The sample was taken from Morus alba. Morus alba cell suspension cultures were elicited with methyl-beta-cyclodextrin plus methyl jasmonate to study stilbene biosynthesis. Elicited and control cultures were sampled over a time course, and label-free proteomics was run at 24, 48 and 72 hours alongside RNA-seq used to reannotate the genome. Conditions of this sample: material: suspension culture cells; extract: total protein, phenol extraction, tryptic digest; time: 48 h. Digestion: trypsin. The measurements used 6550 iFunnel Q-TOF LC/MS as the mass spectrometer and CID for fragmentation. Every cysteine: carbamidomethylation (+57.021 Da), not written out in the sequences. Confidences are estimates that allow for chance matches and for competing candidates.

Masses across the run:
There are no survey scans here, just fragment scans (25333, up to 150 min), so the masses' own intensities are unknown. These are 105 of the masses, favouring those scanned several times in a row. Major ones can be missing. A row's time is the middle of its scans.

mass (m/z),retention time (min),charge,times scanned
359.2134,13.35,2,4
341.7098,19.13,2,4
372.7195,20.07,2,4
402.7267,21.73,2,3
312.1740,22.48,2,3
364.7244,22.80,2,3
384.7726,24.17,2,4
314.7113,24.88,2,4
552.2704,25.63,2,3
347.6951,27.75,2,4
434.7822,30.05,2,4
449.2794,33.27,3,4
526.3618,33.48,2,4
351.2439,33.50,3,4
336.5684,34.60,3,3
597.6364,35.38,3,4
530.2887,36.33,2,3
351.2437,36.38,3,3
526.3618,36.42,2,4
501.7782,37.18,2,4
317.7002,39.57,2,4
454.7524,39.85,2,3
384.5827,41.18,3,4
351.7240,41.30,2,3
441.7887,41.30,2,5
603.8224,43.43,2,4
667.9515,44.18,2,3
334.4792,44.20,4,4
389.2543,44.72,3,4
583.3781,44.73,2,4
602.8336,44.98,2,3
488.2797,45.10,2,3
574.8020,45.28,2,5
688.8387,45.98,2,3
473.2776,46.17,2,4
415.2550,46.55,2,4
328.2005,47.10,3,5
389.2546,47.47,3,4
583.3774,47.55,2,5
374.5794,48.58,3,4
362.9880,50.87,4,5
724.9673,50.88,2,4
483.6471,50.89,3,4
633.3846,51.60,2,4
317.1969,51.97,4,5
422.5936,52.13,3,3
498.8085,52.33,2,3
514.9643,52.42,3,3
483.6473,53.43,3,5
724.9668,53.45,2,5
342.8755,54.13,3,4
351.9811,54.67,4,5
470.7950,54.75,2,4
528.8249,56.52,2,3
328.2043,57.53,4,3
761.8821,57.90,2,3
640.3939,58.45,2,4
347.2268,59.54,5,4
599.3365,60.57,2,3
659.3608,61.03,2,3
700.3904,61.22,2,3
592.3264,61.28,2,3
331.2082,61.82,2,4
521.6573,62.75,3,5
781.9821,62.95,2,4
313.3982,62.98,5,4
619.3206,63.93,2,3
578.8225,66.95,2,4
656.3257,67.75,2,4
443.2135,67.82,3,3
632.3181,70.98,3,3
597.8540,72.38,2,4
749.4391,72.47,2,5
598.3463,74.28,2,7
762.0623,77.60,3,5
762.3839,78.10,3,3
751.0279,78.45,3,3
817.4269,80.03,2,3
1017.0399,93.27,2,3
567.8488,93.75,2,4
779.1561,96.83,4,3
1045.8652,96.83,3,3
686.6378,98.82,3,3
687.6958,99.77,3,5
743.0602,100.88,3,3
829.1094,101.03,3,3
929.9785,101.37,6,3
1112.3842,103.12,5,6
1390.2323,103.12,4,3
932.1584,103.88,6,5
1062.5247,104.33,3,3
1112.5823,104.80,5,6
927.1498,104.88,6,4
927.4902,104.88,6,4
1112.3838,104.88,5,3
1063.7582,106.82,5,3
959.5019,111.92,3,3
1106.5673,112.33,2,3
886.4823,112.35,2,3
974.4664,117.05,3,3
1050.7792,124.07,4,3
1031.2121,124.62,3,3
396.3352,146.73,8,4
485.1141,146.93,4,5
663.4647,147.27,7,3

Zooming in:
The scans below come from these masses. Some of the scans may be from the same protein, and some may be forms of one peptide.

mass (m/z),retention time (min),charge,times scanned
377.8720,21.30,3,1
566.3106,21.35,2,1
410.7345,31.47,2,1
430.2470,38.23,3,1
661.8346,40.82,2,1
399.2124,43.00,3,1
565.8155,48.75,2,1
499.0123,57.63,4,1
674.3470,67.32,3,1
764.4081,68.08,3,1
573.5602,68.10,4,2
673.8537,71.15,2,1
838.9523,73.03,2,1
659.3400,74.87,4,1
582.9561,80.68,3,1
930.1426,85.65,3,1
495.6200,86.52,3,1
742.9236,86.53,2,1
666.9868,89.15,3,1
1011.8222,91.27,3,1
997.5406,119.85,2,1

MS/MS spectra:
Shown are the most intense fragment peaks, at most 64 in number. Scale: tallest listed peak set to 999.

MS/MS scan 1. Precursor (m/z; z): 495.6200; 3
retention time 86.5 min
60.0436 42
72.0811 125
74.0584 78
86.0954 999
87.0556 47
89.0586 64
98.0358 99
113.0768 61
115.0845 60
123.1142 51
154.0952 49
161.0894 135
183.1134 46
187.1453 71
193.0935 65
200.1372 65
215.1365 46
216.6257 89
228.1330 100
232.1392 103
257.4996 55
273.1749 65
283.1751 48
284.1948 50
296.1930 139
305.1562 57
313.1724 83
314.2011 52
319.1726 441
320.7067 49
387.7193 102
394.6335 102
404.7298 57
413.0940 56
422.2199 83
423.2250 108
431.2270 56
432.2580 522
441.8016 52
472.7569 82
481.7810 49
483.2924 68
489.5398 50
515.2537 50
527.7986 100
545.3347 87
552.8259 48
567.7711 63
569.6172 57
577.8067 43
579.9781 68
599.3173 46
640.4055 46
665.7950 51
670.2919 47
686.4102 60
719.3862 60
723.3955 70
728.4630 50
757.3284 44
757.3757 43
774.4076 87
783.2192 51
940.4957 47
Peak assignments: {"y2": 232.1392, "y3": 319.1726, "y4": 432.2580, "y5": 545.3347, "y5(2+)": 273.1749, "y7": 774.4076, "y8(2+)": 423.2250, "y9(2+)": 472.7569, "b2": 215.1365, "b3": 314.2011, "b6": 640.4055, "b9": 940.4957, "y7-17": 757.3757, "y11-17(2+)": 577.8067, "b3-18": 296.1930, "a2": 187.1453, "LN-28 internal": 200.1372, "LN internal": 228.1330, "imm. S": 60.0436, "imm. V": 72.0811, "imm. T": 74.0584, "imm. L/I": 86.0954, "imm. N": 87.0556}
Leading candidate: LTVLNVADNLISGR, very strong

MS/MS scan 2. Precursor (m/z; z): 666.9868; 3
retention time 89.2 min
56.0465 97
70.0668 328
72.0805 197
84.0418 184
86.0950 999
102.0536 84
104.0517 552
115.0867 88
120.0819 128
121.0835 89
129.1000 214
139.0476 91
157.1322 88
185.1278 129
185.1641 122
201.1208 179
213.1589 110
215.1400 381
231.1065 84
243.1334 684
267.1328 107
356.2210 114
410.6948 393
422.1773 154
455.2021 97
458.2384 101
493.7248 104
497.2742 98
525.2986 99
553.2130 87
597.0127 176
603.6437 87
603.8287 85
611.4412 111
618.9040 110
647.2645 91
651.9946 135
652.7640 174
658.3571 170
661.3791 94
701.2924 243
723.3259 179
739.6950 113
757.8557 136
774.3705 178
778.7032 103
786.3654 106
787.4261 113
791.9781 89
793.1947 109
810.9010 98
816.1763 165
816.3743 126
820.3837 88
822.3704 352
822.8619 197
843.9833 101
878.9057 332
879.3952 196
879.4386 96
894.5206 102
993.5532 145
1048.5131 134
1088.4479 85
Peak assignments: {"y3": 422.1773, "y4": 553.2130, "y6": 723.3259, "y7": 820.3837, "y7(2+)": 410.6948, "y12(2+)": 701.2924, "y13(2+)": 757.8557, "y14(2+)": 822.3704, "y15(2+)": 878.9057, "b2": 243.1334, "b3": 356.2210, "b9": 1048.5131, "a2": 215.1400, "LA-28 internal": 157.1322, "LA internal": 185.1278, "imm. P": 70.0668, "imm. V": 72.0805, "imm. L/I": 86.0950, "imm. E": 102.0536, "imm. M": 104.0517}
Leading candidate: LEIELAEVEMPGLMSCR with a sodium ion in place of a proton (+21.982 Da); the site is not settled, strong

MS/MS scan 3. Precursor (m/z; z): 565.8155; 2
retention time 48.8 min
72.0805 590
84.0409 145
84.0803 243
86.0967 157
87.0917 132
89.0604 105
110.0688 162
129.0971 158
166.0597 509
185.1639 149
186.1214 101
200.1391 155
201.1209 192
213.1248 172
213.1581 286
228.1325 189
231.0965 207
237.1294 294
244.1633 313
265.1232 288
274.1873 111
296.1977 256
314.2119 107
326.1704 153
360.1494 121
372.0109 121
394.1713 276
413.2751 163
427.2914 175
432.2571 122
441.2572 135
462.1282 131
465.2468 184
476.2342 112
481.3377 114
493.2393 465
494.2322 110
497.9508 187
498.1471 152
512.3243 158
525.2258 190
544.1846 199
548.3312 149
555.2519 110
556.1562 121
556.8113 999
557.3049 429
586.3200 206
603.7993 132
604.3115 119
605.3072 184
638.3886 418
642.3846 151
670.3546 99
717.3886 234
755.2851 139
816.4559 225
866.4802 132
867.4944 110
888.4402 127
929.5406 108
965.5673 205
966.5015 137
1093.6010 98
Peak assignments: nothing assigned
Leading candidate: no reliable match

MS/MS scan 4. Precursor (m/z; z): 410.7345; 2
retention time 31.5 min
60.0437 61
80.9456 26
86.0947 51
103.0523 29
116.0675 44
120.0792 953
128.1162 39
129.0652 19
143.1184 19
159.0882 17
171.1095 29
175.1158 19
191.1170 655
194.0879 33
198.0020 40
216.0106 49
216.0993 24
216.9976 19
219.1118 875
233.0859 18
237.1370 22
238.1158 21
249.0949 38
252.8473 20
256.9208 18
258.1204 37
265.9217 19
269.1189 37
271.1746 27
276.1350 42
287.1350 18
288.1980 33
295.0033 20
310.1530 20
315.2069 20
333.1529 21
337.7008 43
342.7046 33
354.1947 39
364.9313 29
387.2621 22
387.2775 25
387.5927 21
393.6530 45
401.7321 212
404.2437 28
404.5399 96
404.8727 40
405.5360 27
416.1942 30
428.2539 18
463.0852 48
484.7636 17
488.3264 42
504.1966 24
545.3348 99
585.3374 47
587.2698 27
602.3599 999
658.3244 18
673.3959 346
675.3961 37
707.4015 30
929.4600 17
Peak assignments: {"y1": 175.1158, "y2": 288.1980, "y4": 488.3264, "y5": 545.3348, "y6": 673.3959, "b2": 276.1350, "b3": 333.1529, "y2-17": 271.1746, "b2-18": 258.1204, "prec-18(2+)": 401.7321, "imm. S": 60.0437, "imm. L/I": 86.0947, "imm. F": 120.0792}
Leading candidate: FQGISLR, weak

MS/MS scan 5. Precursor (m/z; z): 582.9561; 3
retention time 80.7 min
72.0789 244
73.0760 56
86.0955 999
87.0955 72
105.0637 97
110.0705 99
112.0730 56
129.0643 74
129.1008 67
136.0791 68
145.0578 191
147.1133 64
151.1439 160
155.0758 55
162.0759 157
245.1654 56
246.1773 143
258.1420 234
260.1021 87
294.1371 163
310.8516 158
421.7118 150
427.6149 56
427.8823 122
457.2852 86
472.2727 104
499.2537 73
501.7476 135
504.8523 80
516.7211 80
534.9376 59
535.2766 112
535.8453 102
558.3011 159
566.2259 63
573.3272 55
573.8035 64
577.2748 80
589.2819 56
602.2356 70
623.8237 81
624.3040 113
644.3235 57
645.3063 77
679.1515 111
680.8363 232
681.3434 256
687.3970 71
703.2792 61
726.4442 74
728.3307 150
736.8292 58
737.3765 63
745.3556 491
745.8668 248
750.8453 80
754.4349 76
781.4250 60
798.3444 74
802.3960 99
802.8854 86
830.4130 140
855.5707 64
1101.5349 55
Peak assignments: {"y1": 147.1133, "y2": 246.1773, "y4": 472.2727, "y8(2+)": 501.7476, "y9(2+)": 558.3011, "y10(2+)": 623.8237, "y11(2+)": 680.8363, "y13(3+)": 534.9376, "y14(2+)": 830.4130, "b2": 145.0578, "b3": 258.1420, "b7": 745.3556, "y1-18": 129.1008, "b7-17": 728.3307, "prec-17(3+)": 577.2748, "imm. V": 72.0789, "imm. L/I": 86.0955, "imm. H": 110.0705, "y13(3+)+i": 535.2766, "y11(2+)+i": 681.3434}
Leading candidate: SGIENMLMHYVPEVK, very strong

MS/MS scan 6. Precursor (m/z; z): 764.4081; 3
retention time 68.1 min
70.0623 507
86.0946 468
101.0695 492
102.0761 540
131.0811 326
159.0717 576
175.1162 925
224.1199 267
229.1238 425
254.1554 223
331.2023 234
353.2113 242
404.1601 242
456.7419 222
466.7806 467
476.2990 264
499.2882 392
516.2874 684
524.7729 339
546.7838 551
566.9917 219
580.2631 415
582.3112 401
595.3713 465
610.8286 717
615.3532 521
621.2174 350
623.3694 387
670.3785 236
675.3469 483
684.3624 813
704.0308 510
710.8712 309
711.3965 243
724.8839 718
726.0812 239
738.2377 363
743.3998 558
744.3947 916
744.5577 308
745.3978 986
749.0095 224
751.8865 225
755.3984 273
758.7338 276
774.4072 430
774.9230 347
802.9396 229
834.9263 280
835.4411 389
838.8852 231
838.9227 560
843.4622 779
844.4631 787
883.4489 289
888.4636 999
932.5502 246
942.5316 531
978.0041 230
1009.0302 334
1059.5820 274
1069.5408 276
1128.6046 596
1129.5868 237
Peak assignments: {"y1": 175.1162, "y3": 331.2023, "y5": 516.2874, "y6": 615.3532, "y7": 744.3947, "y8": 843.4622, "y9": 942.5316, "y11": 1128.6046, "y17(2+)": 834.9263, "b5": 623.3694, "b10(2+)": 546.7838, "b11(2+)": 582.3112, "b12(2+)": 610.8286, "b13(2+)": 675.3469, "b14(2+)": 724.8839, "b15(2+)": 774.4072, "b16(2+)": 838.9227, "b17(2+)": 888.4636, "a5": 595.3713, "prec-17(3+)": 758.7338, "imm. P": 70.0623, "imm. L/I": 86.0946, "imm. Q": 101.0695, "y8+i": 844.4631}
Leading candidate: KFPHIPGTDVAGEVVEVGQGVR, strong

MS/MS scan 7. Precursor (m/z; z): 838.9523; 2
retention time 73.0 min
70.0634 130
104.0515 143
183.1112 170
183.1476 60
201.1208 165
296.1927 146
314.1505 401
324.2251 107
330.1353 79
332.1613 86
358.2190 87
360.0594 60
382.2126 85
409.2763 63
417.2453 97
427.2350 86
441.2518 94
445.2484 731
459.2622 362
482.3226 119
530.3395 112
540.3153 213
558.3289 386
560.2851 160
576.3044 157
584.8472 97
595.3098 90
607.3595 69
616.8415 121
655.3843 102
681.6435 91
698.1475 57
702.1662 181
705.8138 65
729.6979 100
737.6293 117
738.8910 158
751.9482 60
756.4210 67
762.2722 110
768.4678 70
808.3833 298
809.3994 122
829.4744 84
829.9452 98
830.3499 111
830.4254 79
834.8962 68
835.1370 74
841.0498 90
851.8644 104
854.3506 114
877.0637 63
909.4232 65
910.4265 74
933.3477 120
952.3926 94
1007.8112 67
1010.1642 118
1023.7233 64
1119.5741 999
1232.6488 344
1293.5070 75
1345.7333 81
Peak assignments: {"y7": 808.3833, "y8": 909.4232, "y10": 1119.5741, "y10(2+)": 560.2851, "y11": 1232.6488, "y12": 1345.7333, "y13(2+)": 738.8910, "b2": 201.1208, "b3": 332.1613, "b4": 445.2484, "b5": 558.3289, "b6": 655.3843, "b7": 768.4678, "b2-18": 183.1112, "b3-18": 314.1505, "b4-18": 427.2350, "b5-18": 540.3153, "a5": 530.3395, "prec-18(2+)": 829.9452, "prec-17(2+)": 830.4254, "ILP internal": 324.2251, "TMIL internal": 459.2622, "imm. P": 70.0634, "imm. M": 104.0515, "y8+i": 910.4265}
Leading candidate: VTMILPLTGPQYSEK, very strong

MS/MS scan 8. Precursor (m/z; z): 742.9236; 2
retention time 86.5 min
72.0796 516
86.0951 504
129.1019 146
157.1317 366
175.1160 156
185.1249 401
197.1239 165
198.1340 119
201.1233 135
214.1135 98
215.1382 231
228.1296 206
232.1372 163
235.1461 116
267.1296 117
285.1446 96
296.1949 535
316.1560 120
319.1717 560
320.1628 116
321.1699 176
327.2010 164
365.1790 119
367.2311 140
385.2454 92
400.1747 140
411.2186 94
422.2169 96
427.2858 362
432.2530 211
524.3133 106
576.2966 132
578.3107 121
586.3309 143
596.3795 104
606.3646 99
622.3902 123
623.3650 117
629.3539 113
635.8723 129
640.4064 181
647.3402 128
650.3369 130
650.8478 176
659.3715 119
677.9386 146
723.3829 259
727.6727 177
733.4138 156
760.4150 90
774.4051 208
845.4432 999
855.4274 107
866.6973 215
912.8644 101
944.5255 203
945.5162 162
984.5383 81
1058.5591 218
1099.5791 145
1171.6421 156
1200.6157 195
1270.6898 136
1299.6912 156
The same neutral mass as scan 1, at another charge and at about the same time. Recurring here: that scan's b2, b6, y2, y3, y4 and y7.
Peak assignments: {"y1": 175.1160, "y2": 232.1372, "y3": 319.1717, "y4": 432.2530, "y6": 659.3715, "y7": 774.4051, "y8": 845.4432, "y9": 944.5255, "y10": 1058.5591, "y11": 1171.6421, "y11(2+)": 586.3309, "y12": 1270.6898, "b2": 215.1382, "b4": 427.2858, "b6": 640.4064, "b2-18": 197.1239, "b3-18": 296.1949, "b5-17": 524.3133, "b6-18": 622.3902, "b6-17": 623.3650, "TV internal": 201.1233, "VLN internal": 327.2010, "imm. V": 72.0796, "imm. L/I": 86.0951}
Leading candidate: LTVLNVADNLISGR, very strong

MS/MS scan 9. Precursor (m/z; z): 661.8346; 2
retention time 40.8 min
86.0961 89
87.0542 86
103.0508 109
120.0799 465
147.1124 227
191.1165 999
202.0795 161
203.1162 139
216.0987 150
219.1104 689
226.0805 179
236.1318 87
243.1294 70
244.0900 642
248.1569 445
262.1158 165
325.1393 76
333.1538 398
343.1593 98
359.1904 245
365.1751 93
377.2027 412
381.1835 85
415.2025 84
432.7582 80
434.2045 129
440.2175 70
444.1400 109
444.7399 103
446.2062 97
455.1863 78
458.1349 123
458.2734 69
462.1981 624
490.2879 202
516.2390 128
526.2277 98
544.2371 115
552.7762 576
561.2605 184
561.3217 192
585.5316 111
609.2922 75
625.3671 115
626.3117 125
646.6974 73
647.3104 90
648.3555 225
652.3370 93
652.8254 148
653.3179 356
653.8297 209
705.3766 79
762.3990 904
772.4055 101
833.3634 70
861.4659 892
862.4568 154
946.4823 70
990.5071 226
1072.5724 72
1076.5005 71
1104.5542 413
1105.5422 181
Peak assignments: {"y1": 147.1124, "y2": 248.1569, "y3": 377.2027, "y4": 490.2879, "y5": 561.3217, "y6": 648.3555, "y7": 762.3990, "y8": 861.4659, "y9": 990.5071, "y10": 1104.5542, "y10(2+)": 552.7762, "y11(2+)": 626.3117, "b2": 219.1104, "b3": 333.1538, "b4": 462.1981, "b5": 561.2605, "b8": 833.3634, "y3-18": 359.1904, "b5-17": 544.2371, "a2": 191.1165, "a4": 434.2045, "prec-18(2+)": 652.8254, "prec-17(2+)": 653.3179, "NS internal": 202.0795, "NE-28 internal": 216.0987, "NE-18 internal": 226.0805, "NE internal": 244.0900, "FN internal": 262.1158, "NEV internal": 343.1593, "imm. L/I": 86.0961, "imm. N": 87.0542, "imm. F": 120.0799}
Leading candidate: AFNEVNSALETK, very strong

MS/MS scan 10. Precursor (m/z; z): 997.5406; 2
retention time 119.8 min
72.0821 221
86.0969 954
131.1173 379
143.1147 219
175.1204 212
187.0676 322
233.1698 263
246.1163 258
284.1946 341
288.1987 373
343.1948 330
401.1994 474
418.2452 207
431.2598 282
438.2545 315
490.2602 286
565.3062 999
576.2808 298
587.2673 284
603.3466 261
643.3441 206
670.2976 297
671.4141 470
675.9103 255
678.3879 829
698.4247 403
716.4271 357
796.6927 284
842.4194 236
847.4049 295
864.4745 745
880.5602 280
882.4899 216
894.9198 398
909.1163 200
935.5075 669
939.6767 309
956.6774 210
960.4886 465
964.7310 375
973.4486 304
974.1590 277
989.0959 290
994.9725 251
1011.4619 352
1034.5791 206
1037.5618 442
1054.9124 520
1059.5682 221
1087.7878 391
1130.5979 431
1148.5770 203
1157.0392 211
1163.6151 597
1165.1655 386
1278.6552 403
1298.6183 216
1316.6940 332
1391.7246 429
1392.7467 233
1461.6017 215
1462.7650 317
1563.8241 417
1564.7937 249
Peak assignments: {"y1": 175.1204, "y2": 288.1987, "y4": 565.3062, "y5": 678.3879, "y6": 864.4745, "y7": 935.5075, "y8": 1034.5791, "y9": 1163.6151, "y10": 1278.6552, "y11": 1391.7246, "y12": 1462.7650, "y13": 1563.8241, "b3": 284.1946, "b4": 431.2598, "b6": 603.3466, "b7": 716.4271, "b9": 960.4886, "b10": 1059.5682, "b11": 1130.5979, "b12": 1316.6940, "b7-18": 698.4247, "a2": 143.1147, "TALD internal": 401.1994, "imm. V": 72.0821, "imm. L/I": 86.0969}
Leading candidate: GIIFTALDEVAWLYNIR, very strong

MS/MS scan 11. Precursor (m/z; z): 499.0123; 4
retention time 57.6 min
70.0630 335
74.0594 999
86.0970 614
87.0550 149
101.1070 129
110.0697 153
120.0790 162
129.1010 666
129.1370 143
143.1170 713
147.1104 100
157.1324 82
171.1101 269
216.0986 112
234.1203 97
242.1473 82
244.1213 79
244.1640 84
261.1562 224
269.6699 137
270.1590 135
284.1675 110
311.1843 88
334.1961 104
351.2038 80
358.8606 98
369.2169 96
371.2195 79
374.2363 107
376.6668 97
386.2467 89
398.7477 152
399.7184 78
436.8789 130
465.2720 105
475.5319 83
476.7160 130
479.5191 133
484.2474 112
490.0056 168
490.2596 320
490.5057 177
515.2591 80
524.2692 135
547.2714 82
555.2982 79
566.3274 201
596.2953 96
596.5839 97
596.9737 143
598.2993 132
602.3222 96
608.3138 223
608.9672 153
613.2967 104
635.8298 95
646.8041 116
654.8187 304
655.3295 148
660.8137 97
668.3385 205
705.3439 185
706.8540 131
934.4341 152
Peak assignments: {"y1": 147.1104, "y1(2+)": 74.0594, "y2": 261.1562, "y3": 374.2363, "y5": 668.3385, "y7": 934.4341, "y8(2+)": 524.2692, "y10(2+)": 654.8187, "y10(3+)": 436.8789, "y11(2+)": 705.3439, "y15(3+)": 608.3138, "b2": 171.1101, "b5(2+)": 242.1473, "y1-18": 129.1010, "y8-18(2+)": 515.2591, "b5-18": 465.2720, "b6-18": 566.3274, "b7-18(2+)": 334.1961, "a2": 143.1170, "imm. P": 70.0630, "imm. L/I": 86.0970, "imm. N": 87.0550, "imm. K": 101.1070, "imm. H": 110.0697, "imm. F": 120.0790}
Leading candidate: GIKPSTTNFLHEYMINK, very strong

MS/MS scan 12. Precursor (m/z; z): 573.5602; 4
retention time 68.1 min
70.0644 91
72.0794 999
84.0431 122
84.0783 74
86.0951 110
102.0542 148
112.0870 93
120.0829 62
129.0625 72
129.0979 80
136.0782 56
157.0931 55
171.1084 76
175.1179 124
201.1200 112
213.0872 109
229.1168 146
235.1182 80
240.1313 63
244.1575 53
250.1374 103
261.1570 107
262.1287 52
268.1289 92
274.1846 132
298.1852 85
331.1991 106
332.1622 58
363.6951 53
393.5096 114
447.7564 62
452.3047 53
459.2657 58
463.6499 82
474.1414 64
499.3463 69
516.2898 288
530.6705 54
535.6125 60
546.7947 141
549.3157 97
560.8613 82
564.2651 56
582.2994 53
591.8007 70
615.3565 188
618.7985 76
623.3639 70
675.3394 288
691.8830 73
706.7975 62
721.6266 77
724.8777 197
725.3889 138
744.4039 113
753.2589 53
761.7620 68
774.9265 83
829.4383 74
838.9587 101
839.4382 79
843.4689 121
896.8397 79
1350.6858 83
The same neutral mass as scan 6, in a different charge state and at about the same time. Shared peaks include scan 6's b10(2+), b13(2+), b14(2+), y1, y5, y6, y7 and y8.
Peak assignments: {"y1": 175.1179, "y2": 274.1846, "y4": 459.2657, "y5": 516.2898, "y6": 615.3565, "y7": 744.4039, "y8": 843.4689, "b5": 623.3639, "b10(2+)": 546.7947, "b13(2+)": 675.3394, "b14(2+)": 724.8777, "y5-17(2+)": 250.1374, "y7-18(2+)": 363.6951, "y12-17(2+)": 591.8007, "EV internal": 229.1168, "PH internal": 235.1182, "imm. P": 70.0644, "imm. V": 72.0794, "imm. E-18": 84.0431, "imm. L/I": 86.0951, "imm. E": 102.0542, "imm. R-17": 112.0870, "imm. F": 120.0829}
Leading candidate: KFPHIPGTDVAGEVVEVGQGVR, strong

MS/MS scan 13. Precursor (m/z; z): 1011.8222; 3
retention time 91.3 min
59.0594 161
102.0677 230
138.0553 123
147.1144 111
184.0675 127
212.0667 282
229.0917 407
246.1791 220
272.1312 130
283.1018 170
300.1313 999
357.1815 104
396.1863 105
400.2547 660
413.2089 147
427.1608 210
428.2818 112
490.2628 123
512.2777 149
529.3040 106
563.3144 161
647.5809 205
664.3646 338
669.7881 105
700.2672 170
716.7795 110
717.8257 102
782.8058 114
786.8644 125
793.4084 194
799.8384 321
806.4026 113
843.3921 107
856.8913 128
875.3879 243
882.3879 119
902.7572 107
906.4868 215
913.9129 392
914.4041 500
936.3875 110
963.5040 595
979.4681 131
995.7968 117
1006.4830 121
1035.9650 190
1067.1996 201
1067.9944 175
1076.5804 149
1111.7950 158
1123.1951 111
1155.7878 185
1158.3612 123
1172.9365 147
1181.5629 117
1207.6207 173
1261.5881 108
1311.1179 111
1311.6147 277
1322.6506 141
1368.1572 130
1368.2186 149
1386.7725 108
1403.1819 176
Peak assignments: {"y1": 147.1144, "y2": 246.1791, "y4": 400.2547, "y5": 563.3144, "y6": 664.3646, "y7": 793.4084, "y8": 906.4868, "y9": 963.5040, "y10": 1076.5804, "y11": 1207.6207, "y12": 1322.6506, "y19(2+)": 1067.9944, "y21(2+)": 1181.5629, "y22(2+)": 1261.5881, "y23(2+)": 1311.1179, "y25(2+)": 1403.1819, "b2": 229.0917, "b3": 300.1313, "b4": 413.2089, "b5": 512.2777, "b14(2+)": 799.8384, "b16(2+)": 913.9129, "b18(2+)": 1035.9650, "b2-17": 212.0667, "b3-17": 283.1018, "b4-17": 396.1863, "b12-17(2+)": 669.7881, "a3": 272.1312, "y23(2+)+i": 1311.6147}
Leading candidate: NNAIVCNIGHFDNEIDMLGLETYPGVK, very strong

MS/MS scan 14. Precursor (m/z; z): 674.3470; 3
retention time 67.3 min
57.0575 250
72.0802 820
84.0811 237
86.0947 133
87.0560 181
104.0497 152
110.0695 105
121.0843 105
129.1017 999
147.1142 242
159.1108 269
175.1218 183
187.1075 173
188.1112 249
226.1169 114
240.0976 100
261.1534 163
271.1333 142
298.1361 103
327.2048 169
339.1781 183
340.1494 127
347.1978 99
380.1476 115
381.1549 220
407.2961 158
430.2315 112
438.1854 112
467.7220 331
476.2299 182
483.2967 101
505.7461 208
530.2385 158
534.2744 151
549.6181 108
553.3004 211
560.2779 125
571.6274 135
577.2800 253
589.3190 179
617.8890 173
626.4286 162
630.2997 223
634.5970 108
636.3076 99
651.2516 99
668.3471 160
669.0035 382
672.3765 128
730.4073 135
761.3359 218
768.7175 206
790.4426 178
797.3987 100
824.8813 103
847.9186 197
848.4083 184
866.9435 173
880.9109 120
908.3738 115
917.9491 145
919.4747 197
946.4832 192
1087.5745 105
Peak assignments: {"y1": 147.1142, "y2": 261.1534, "y5": 668.3471, "y6": 797.3987, "y7(2+)": 467.7220, "y14(2+)": 847.9186, "b3": 327.2048, "b10": 1087.5745, "y1-18": 129.1017, "imm. K-17": 84.0811, "imm. L/I": 86.0947, "imm. N": 87.0560, "imm. H": 110.0695}
Leading candidate: (fo)-GIKPSTTNFLHEYMINK, very weak

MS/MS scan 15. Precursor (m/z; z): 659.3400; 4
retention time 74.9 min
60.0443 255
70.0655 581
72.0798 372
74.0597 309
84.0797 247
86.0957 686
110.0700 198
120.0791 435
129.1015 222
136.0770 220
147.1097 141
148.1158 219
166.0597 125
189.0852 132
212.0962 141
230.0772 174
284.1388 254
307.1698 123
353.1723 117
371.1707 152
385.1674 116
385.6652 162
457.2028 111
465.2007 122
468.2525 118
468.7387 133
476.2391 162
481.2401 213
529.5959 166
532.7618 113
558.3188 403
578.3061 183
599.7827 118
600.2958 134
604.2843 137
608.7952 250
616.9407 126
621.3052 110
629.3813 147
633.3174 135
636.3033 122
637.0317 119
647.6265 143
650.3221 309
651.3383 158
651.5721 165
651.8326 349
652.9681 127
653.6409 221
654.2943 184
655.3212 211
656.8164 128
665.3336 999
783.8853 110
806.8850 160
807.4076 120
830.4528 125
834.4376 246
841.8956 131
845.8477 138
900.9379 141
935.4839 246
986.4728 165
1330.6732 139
Peak assignments: {"y1(2+)": 74.0597, "y5": 558.3188, "y7": 834.4376, "y8": 935.4839, "y8(2+)": 468.2525, "b11(2+)": 608.7952, "b12(2+)": 665.3336, "b13(3+)": 476.2391, "b14(2+)": 806.8850, "b16(2+)": 900.9379, "y1-18": 129.1015, "b11-18(2+)": 599.7827, "b12-17(2+)": 656.8164, "b15-17(2+)": 841.8956, "ST internal": 189.0852, "PW internal": 284.1388, "PWS internal": 371.1707, "STFE internal": 465.2007, "imm. S": 60.0443, "imm. P": 70.0655, "imm. V": 72.0798, "imm. K-17": 84.0797, "imm. L/I": 86.0957, "imm. H": 110.0700, "imm. F": 120.0791, "imm. Y": 136.0770}
Leading candidate: KYDAVIHCATGIPWSTFEPNLSK, strong

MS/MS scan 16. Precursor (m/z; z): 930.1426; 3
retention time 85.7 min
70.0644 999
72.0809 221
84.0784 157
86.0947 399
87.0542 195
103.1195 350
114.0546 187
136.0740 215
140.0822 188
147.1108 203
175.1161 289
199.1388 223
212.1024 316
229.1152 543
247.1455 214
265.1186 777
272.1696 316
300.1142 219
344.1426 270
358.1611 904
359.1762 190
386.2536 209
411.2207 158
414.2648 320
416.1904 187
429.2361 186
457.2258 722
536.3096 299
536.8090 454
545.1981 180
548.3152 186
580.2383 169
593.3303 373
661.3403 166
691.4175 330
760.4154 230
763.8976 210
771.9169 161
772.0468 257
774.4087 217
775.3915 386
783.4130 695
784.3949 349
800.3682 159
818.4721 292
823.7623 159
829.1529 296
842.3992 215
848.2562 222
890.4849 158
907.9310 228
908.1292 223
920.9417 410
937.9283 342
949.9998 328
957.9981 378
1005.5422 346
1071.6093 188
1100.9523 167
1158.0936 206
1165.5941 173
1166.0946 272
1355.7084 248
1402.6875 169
Peak assignments: {"y1": 175.1161, "y7": 818.4721, "y10": 1071.6093, "y10(2+)": 536.3096, "y11(2+)": 593.3303, "y17(2+)": 957.9981, "y21(2+)": 1165.5941, "b2": 229.1152, "b3": 358.1611, "b4": 457.2258, "a4": 429.2361, "PNGF internal": 416.1904, "imm. P": 70.0644, "imm. V": 72.0809, "imm. L/I": 86.0947, "imm. N": 87.0542, "y10(2+)+i": 536.8090, "y21(2+)+i": 1166.0946}
Leading candidate: VEEVPNGFPFEIQDNPGVQTVTLTR isolated at M+2, moderate / VEEVPN(deam)GFPFEIQDNPGVQTVTLTR isolated at M+1, very weak
Deamidation and a 13C precursor both add about 1 Da.

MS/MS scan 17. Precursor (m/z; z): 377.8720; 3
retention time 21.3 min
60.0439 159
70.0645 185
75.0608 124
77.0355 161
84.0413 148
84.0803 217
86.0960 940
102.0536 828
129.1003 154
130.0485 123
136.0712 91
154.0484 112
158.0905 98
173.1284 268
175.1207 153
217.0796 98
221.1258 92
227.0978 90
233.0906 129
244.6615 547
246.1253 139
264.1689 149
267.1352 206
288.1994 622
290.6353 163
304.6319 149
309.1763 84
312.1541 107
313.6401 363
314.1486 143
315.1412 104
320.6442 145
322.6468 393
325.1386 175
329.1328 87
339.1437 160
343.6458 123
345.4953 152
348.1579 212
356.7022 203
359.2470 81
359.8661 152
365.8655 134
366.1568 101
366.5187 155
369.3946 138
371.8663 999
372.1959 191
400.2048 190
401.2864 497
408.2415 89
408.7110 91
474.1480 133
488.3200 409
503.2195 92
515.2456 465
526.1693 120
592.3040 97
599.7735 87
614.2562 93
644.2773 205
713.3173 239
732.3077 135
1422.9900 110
Peak assignments: {"y1": 175.1207, "y2": 288.1994, "y3": 401.2864, "y4": 488.3200, "y4(2+)": 244.6615, "b5": 515.2456, "b6": 644.2773, "b6(2+)": 322.6468, "b7(2+)": 366.1568, "y1-17": 158.0905, "b6-18(2+)": 313.6401, "b7-18": 713.3173, "prec-18(3+)": 371.8663, "prec-17(3+)": 372.1959, "ES internal": 217.0796, "imm. S": 60.0439, "imm. P": 70.0645, "imm. K-17": 84.0803, "imm. L/I": 86.0960, "imm. E": 102.0536}
Leading candidate: KPSSDESLLR, very strong

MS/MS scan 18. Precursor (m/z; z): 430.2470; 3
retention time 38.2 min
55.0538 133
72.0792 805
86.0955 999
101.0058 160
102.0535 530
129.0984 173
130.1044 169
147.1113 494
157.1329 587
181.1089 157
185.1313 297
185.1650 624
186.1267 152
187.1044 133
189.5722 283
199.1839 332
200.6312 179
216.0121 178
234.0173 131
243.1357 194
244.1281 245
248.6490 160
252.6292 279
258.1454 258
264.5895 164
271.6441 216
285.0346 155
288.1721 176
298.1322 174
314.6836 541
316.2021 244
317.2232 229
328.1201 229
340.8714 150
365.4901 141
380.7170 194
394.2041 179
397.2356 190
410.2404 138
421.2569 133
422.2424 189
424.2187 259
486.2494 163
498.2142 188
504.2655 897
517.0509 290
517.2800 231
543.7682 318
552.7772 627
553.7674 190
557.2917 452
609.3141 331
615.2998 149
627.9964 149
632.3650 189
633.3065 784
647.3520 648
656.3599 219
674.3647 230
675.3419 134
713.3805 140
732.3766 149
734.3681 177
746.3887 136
Peak assignments: nothing assigned
Leading candidate: unknown

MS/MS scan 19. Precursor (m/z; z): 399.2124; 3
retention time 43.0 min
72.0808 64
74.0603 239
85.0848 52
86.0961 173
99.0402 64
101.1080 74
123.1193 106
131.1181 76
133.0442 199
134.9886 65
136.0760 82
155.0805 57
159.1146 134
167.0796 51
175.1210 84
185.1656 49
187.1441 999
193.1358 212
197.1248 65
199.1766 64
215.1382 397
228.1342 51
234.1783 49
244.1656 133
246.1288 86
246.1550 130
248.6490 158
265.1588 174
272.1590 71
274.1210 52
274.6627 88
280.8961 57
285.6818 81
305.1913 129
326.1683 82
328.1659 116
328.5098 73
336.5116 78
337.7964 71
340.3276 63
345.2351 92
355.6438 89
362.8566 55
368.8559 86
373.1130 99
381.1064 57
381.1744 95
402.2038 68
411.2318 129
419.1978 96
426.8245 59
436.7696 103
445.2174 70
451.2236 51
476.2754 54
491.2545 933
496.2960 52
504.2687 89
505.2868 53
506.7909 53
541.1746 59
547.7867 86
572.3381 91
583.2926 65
Peak assignments: {"y1": 175.1210, "y2": 246.1550, "y4": 496.2960, "y4(2+)": 248.6490, "y5(2+)": 305.1913, "y7(2+)": 411.2318, "y8(2+)": 491.2545, "y9(2+)": 547.7867, "b2": 215.1382, "b7(2+)": 419.1978, "b2-18": 197.1248, "a1": 74.0603, "a2": 187.1441, "LC internal": 274.1210, "PDL internal": 326.1683, "CPD internal": 373.1130, "imm. L/I": 86.0961}
Leading candidate: TLCPDLHIAR, very strong

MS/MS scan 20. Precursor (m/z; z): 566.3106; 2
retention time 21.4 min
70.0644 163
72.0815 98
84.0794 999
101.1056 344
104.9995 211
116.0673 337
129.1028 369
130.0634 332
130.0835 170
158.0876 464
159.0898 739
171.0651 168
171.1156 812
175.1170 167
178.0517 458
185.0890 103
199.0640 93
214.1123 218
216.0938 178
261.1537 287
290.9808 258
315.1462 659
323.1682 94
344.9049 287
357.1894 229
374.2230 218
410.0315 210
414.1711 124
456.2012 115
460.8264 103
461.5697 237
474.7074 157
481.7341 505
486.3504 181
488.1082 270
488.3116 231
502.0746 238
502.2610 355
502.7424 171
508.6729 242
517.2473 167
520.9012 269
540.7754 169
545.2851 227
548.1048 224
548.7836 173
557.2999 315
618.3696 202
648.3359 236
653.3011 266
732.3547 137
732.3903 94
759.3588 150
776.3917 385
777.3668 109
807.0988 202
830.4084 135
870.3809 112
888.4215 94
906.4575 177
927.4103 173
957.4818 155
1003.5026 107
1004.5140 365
Peak assignments: {"y1": 175.1170, "y4": 488.3116, "y6": 732.3903, "y8": 906.4575, "y9": 1003.5026, "y9(2+)": 502.2610, "b9": 957.4818, "a1": 101.1056, "prec-18(2+)": 557.2999, "imm. P": 70.0644, "imm. K-17": 84.0794}
Leading candidate: KPSSDESLLR, strong

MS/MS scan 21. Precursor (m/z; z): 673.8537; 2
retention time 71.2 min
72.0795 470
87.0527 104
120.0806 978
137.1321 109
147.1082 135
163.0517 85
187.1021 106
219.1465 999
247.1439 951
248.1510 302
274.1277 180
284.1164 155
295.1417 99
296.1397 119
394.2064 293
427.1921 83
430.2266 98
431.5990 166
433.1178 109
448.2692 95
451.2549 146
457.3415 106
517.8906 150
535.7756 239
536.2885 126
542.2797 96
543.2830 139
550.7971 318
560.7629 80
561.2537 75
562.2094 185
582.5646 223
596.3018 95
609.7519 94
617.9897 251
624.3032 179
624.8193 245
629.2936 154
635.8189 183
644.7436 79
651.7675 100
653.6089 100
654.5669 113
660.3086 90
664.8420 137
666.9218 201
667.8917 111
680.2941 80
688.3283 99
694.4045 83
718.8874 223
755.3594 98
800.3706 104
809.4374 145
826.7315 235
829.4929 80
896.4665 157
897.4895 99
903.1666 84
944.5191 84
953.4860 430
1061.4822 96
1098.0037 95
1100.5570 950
Peak assignments: {"y4": 448.2692, "y6": 694.4045, "y7": 809.4374, "y8": 896.4665, "y9": 953.4860, "y10": 1100.5570, "y11(2+)": 624.3032, "b2": 247.1439, "b3": 394.2064, "b7": 800.3706, "y10-17(2+)": 542.2797, "a2": 219.1465, "prec-18(2+)": 664.8420, "FF internal": 295.1417, "imm. V": 72.0795, "imm. F": 120.0806}
Leading candidate: VFFGSDFVTVTK, very strong

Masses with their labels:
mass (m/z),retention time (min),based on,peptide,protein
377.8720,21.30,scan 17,KPSSDESLLR,Mitochondrial glycoprotein (W9S1Z5)
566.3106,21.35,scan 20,KPSSDESLLR,Mitochondrial glycoprotein (W9S1Z5)
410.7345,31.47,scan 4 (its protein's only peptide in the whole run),FQGISLR (only a guess),"Syntaxin-binding protein 5 (W9RW26), if the peptide is right (rests on one peptide)"
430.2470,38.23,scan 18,unassigned,-
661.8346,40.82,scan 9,AFNEVNSALETK,"ATP synthase subunit d, mitochondrial (W9SNX9)"
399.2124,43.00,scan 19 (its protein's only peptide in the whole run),TLCPDLHIAR,Vacuolar protein sorting-associated protein 29 (W9RTS2) (rests on one peptide)
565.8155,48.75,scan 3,unassigned,-
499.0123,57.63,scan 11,GIKPSTTNFLHEYMINK,Mitochondrial glycoprotein (W9S1Z5)
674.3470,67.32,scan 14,(fo)-GIKPSTTNFLHEYMINK (only a guess),"Mitochondrial glycoprotein (W9S1Z5), if the peptide is right"
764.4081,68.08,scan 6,KFPHIPGTDVAGEVVEVGQGVR,Putative quinone-oxidoreductase-like protein (W9RLQ1)
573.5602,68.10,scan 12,KFPHIPGTDVAGEVVEVGQGVR,Putative quinone-oxidoreductase-like protein (W9RLQ1)
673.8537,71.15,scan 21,VFFGSDFVTVTK,NifU-like protein 4 (W9QGE4)
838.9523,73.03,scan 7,VTMILPLTGPQYSEK,CHI
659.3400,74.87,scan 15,KYDAVIHCATGIPWSTFEPNLSK,a variant or close relative of Putative quinone-oxidoreductase-like protein (W9RLQ1)
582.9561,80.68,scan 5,SGIENMLMHYVPEVK,NifU-like protein 4 (W9QGE4)
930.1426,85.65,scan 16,VEEVPNGFPFEIQDNPGVQTVTLTR isolated at M+2 (uncertain),Mitochondrial glycoprotein (W9S1Z5)
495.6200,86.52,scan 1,LTVLNVADNLISGR,DNA-damage-repair/toleration protein (W9R010)
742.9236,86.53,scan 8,LTVLNVADNLISGR,DNA-damage-repair/toleration protein (W9R010)
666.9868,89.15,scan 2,"LEIELAEVEMPGLMSCR, carrying a sodium ion in place of a proton (+21.982 Da) at an undetermined site",Adenosylhomocysteinase (W9R5W4)
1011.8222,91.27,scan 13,NNAIVCNIGHFDNEIDMLGLETYPGVK,Adenosylhomocysteinase (W9R5W4)
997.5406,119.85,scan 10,GIIFTALDEVAWLYNIR,Putative Xaa-Pro aminopeptidase P (W9RAY7)

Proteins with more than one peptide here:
- Scans 2 and 13: 2 peptides of Adenosylhomocysteinase (L484_026840, W9R5W4, Morus notabilis). These scans cover residues 27-43 and 341-367 of its 485 residues.
- Scans 5 and 21: 2 peptides of NifU-like protein 4 (L484_018328, W9QGE4, Morus notabilis). These scans cover residues 138-149 and 252-266 of its 286 residues.
- Scans 6, 12 and 15: 2 peptides of Putative quinone-oxidoreductase-like protein (L484_015814, W9RLQ1, Morus notabilis) or of its close relatives.
- Scans 11, 16, 17 and 20: 3 peptides of Mitochondrial glycoprotein (L484_009891, W9S1Z5, Morus notabilis). These scans cover residues 67-76, 94-118 and 224-240 of its 258 residues. Scan 14 may belong here too.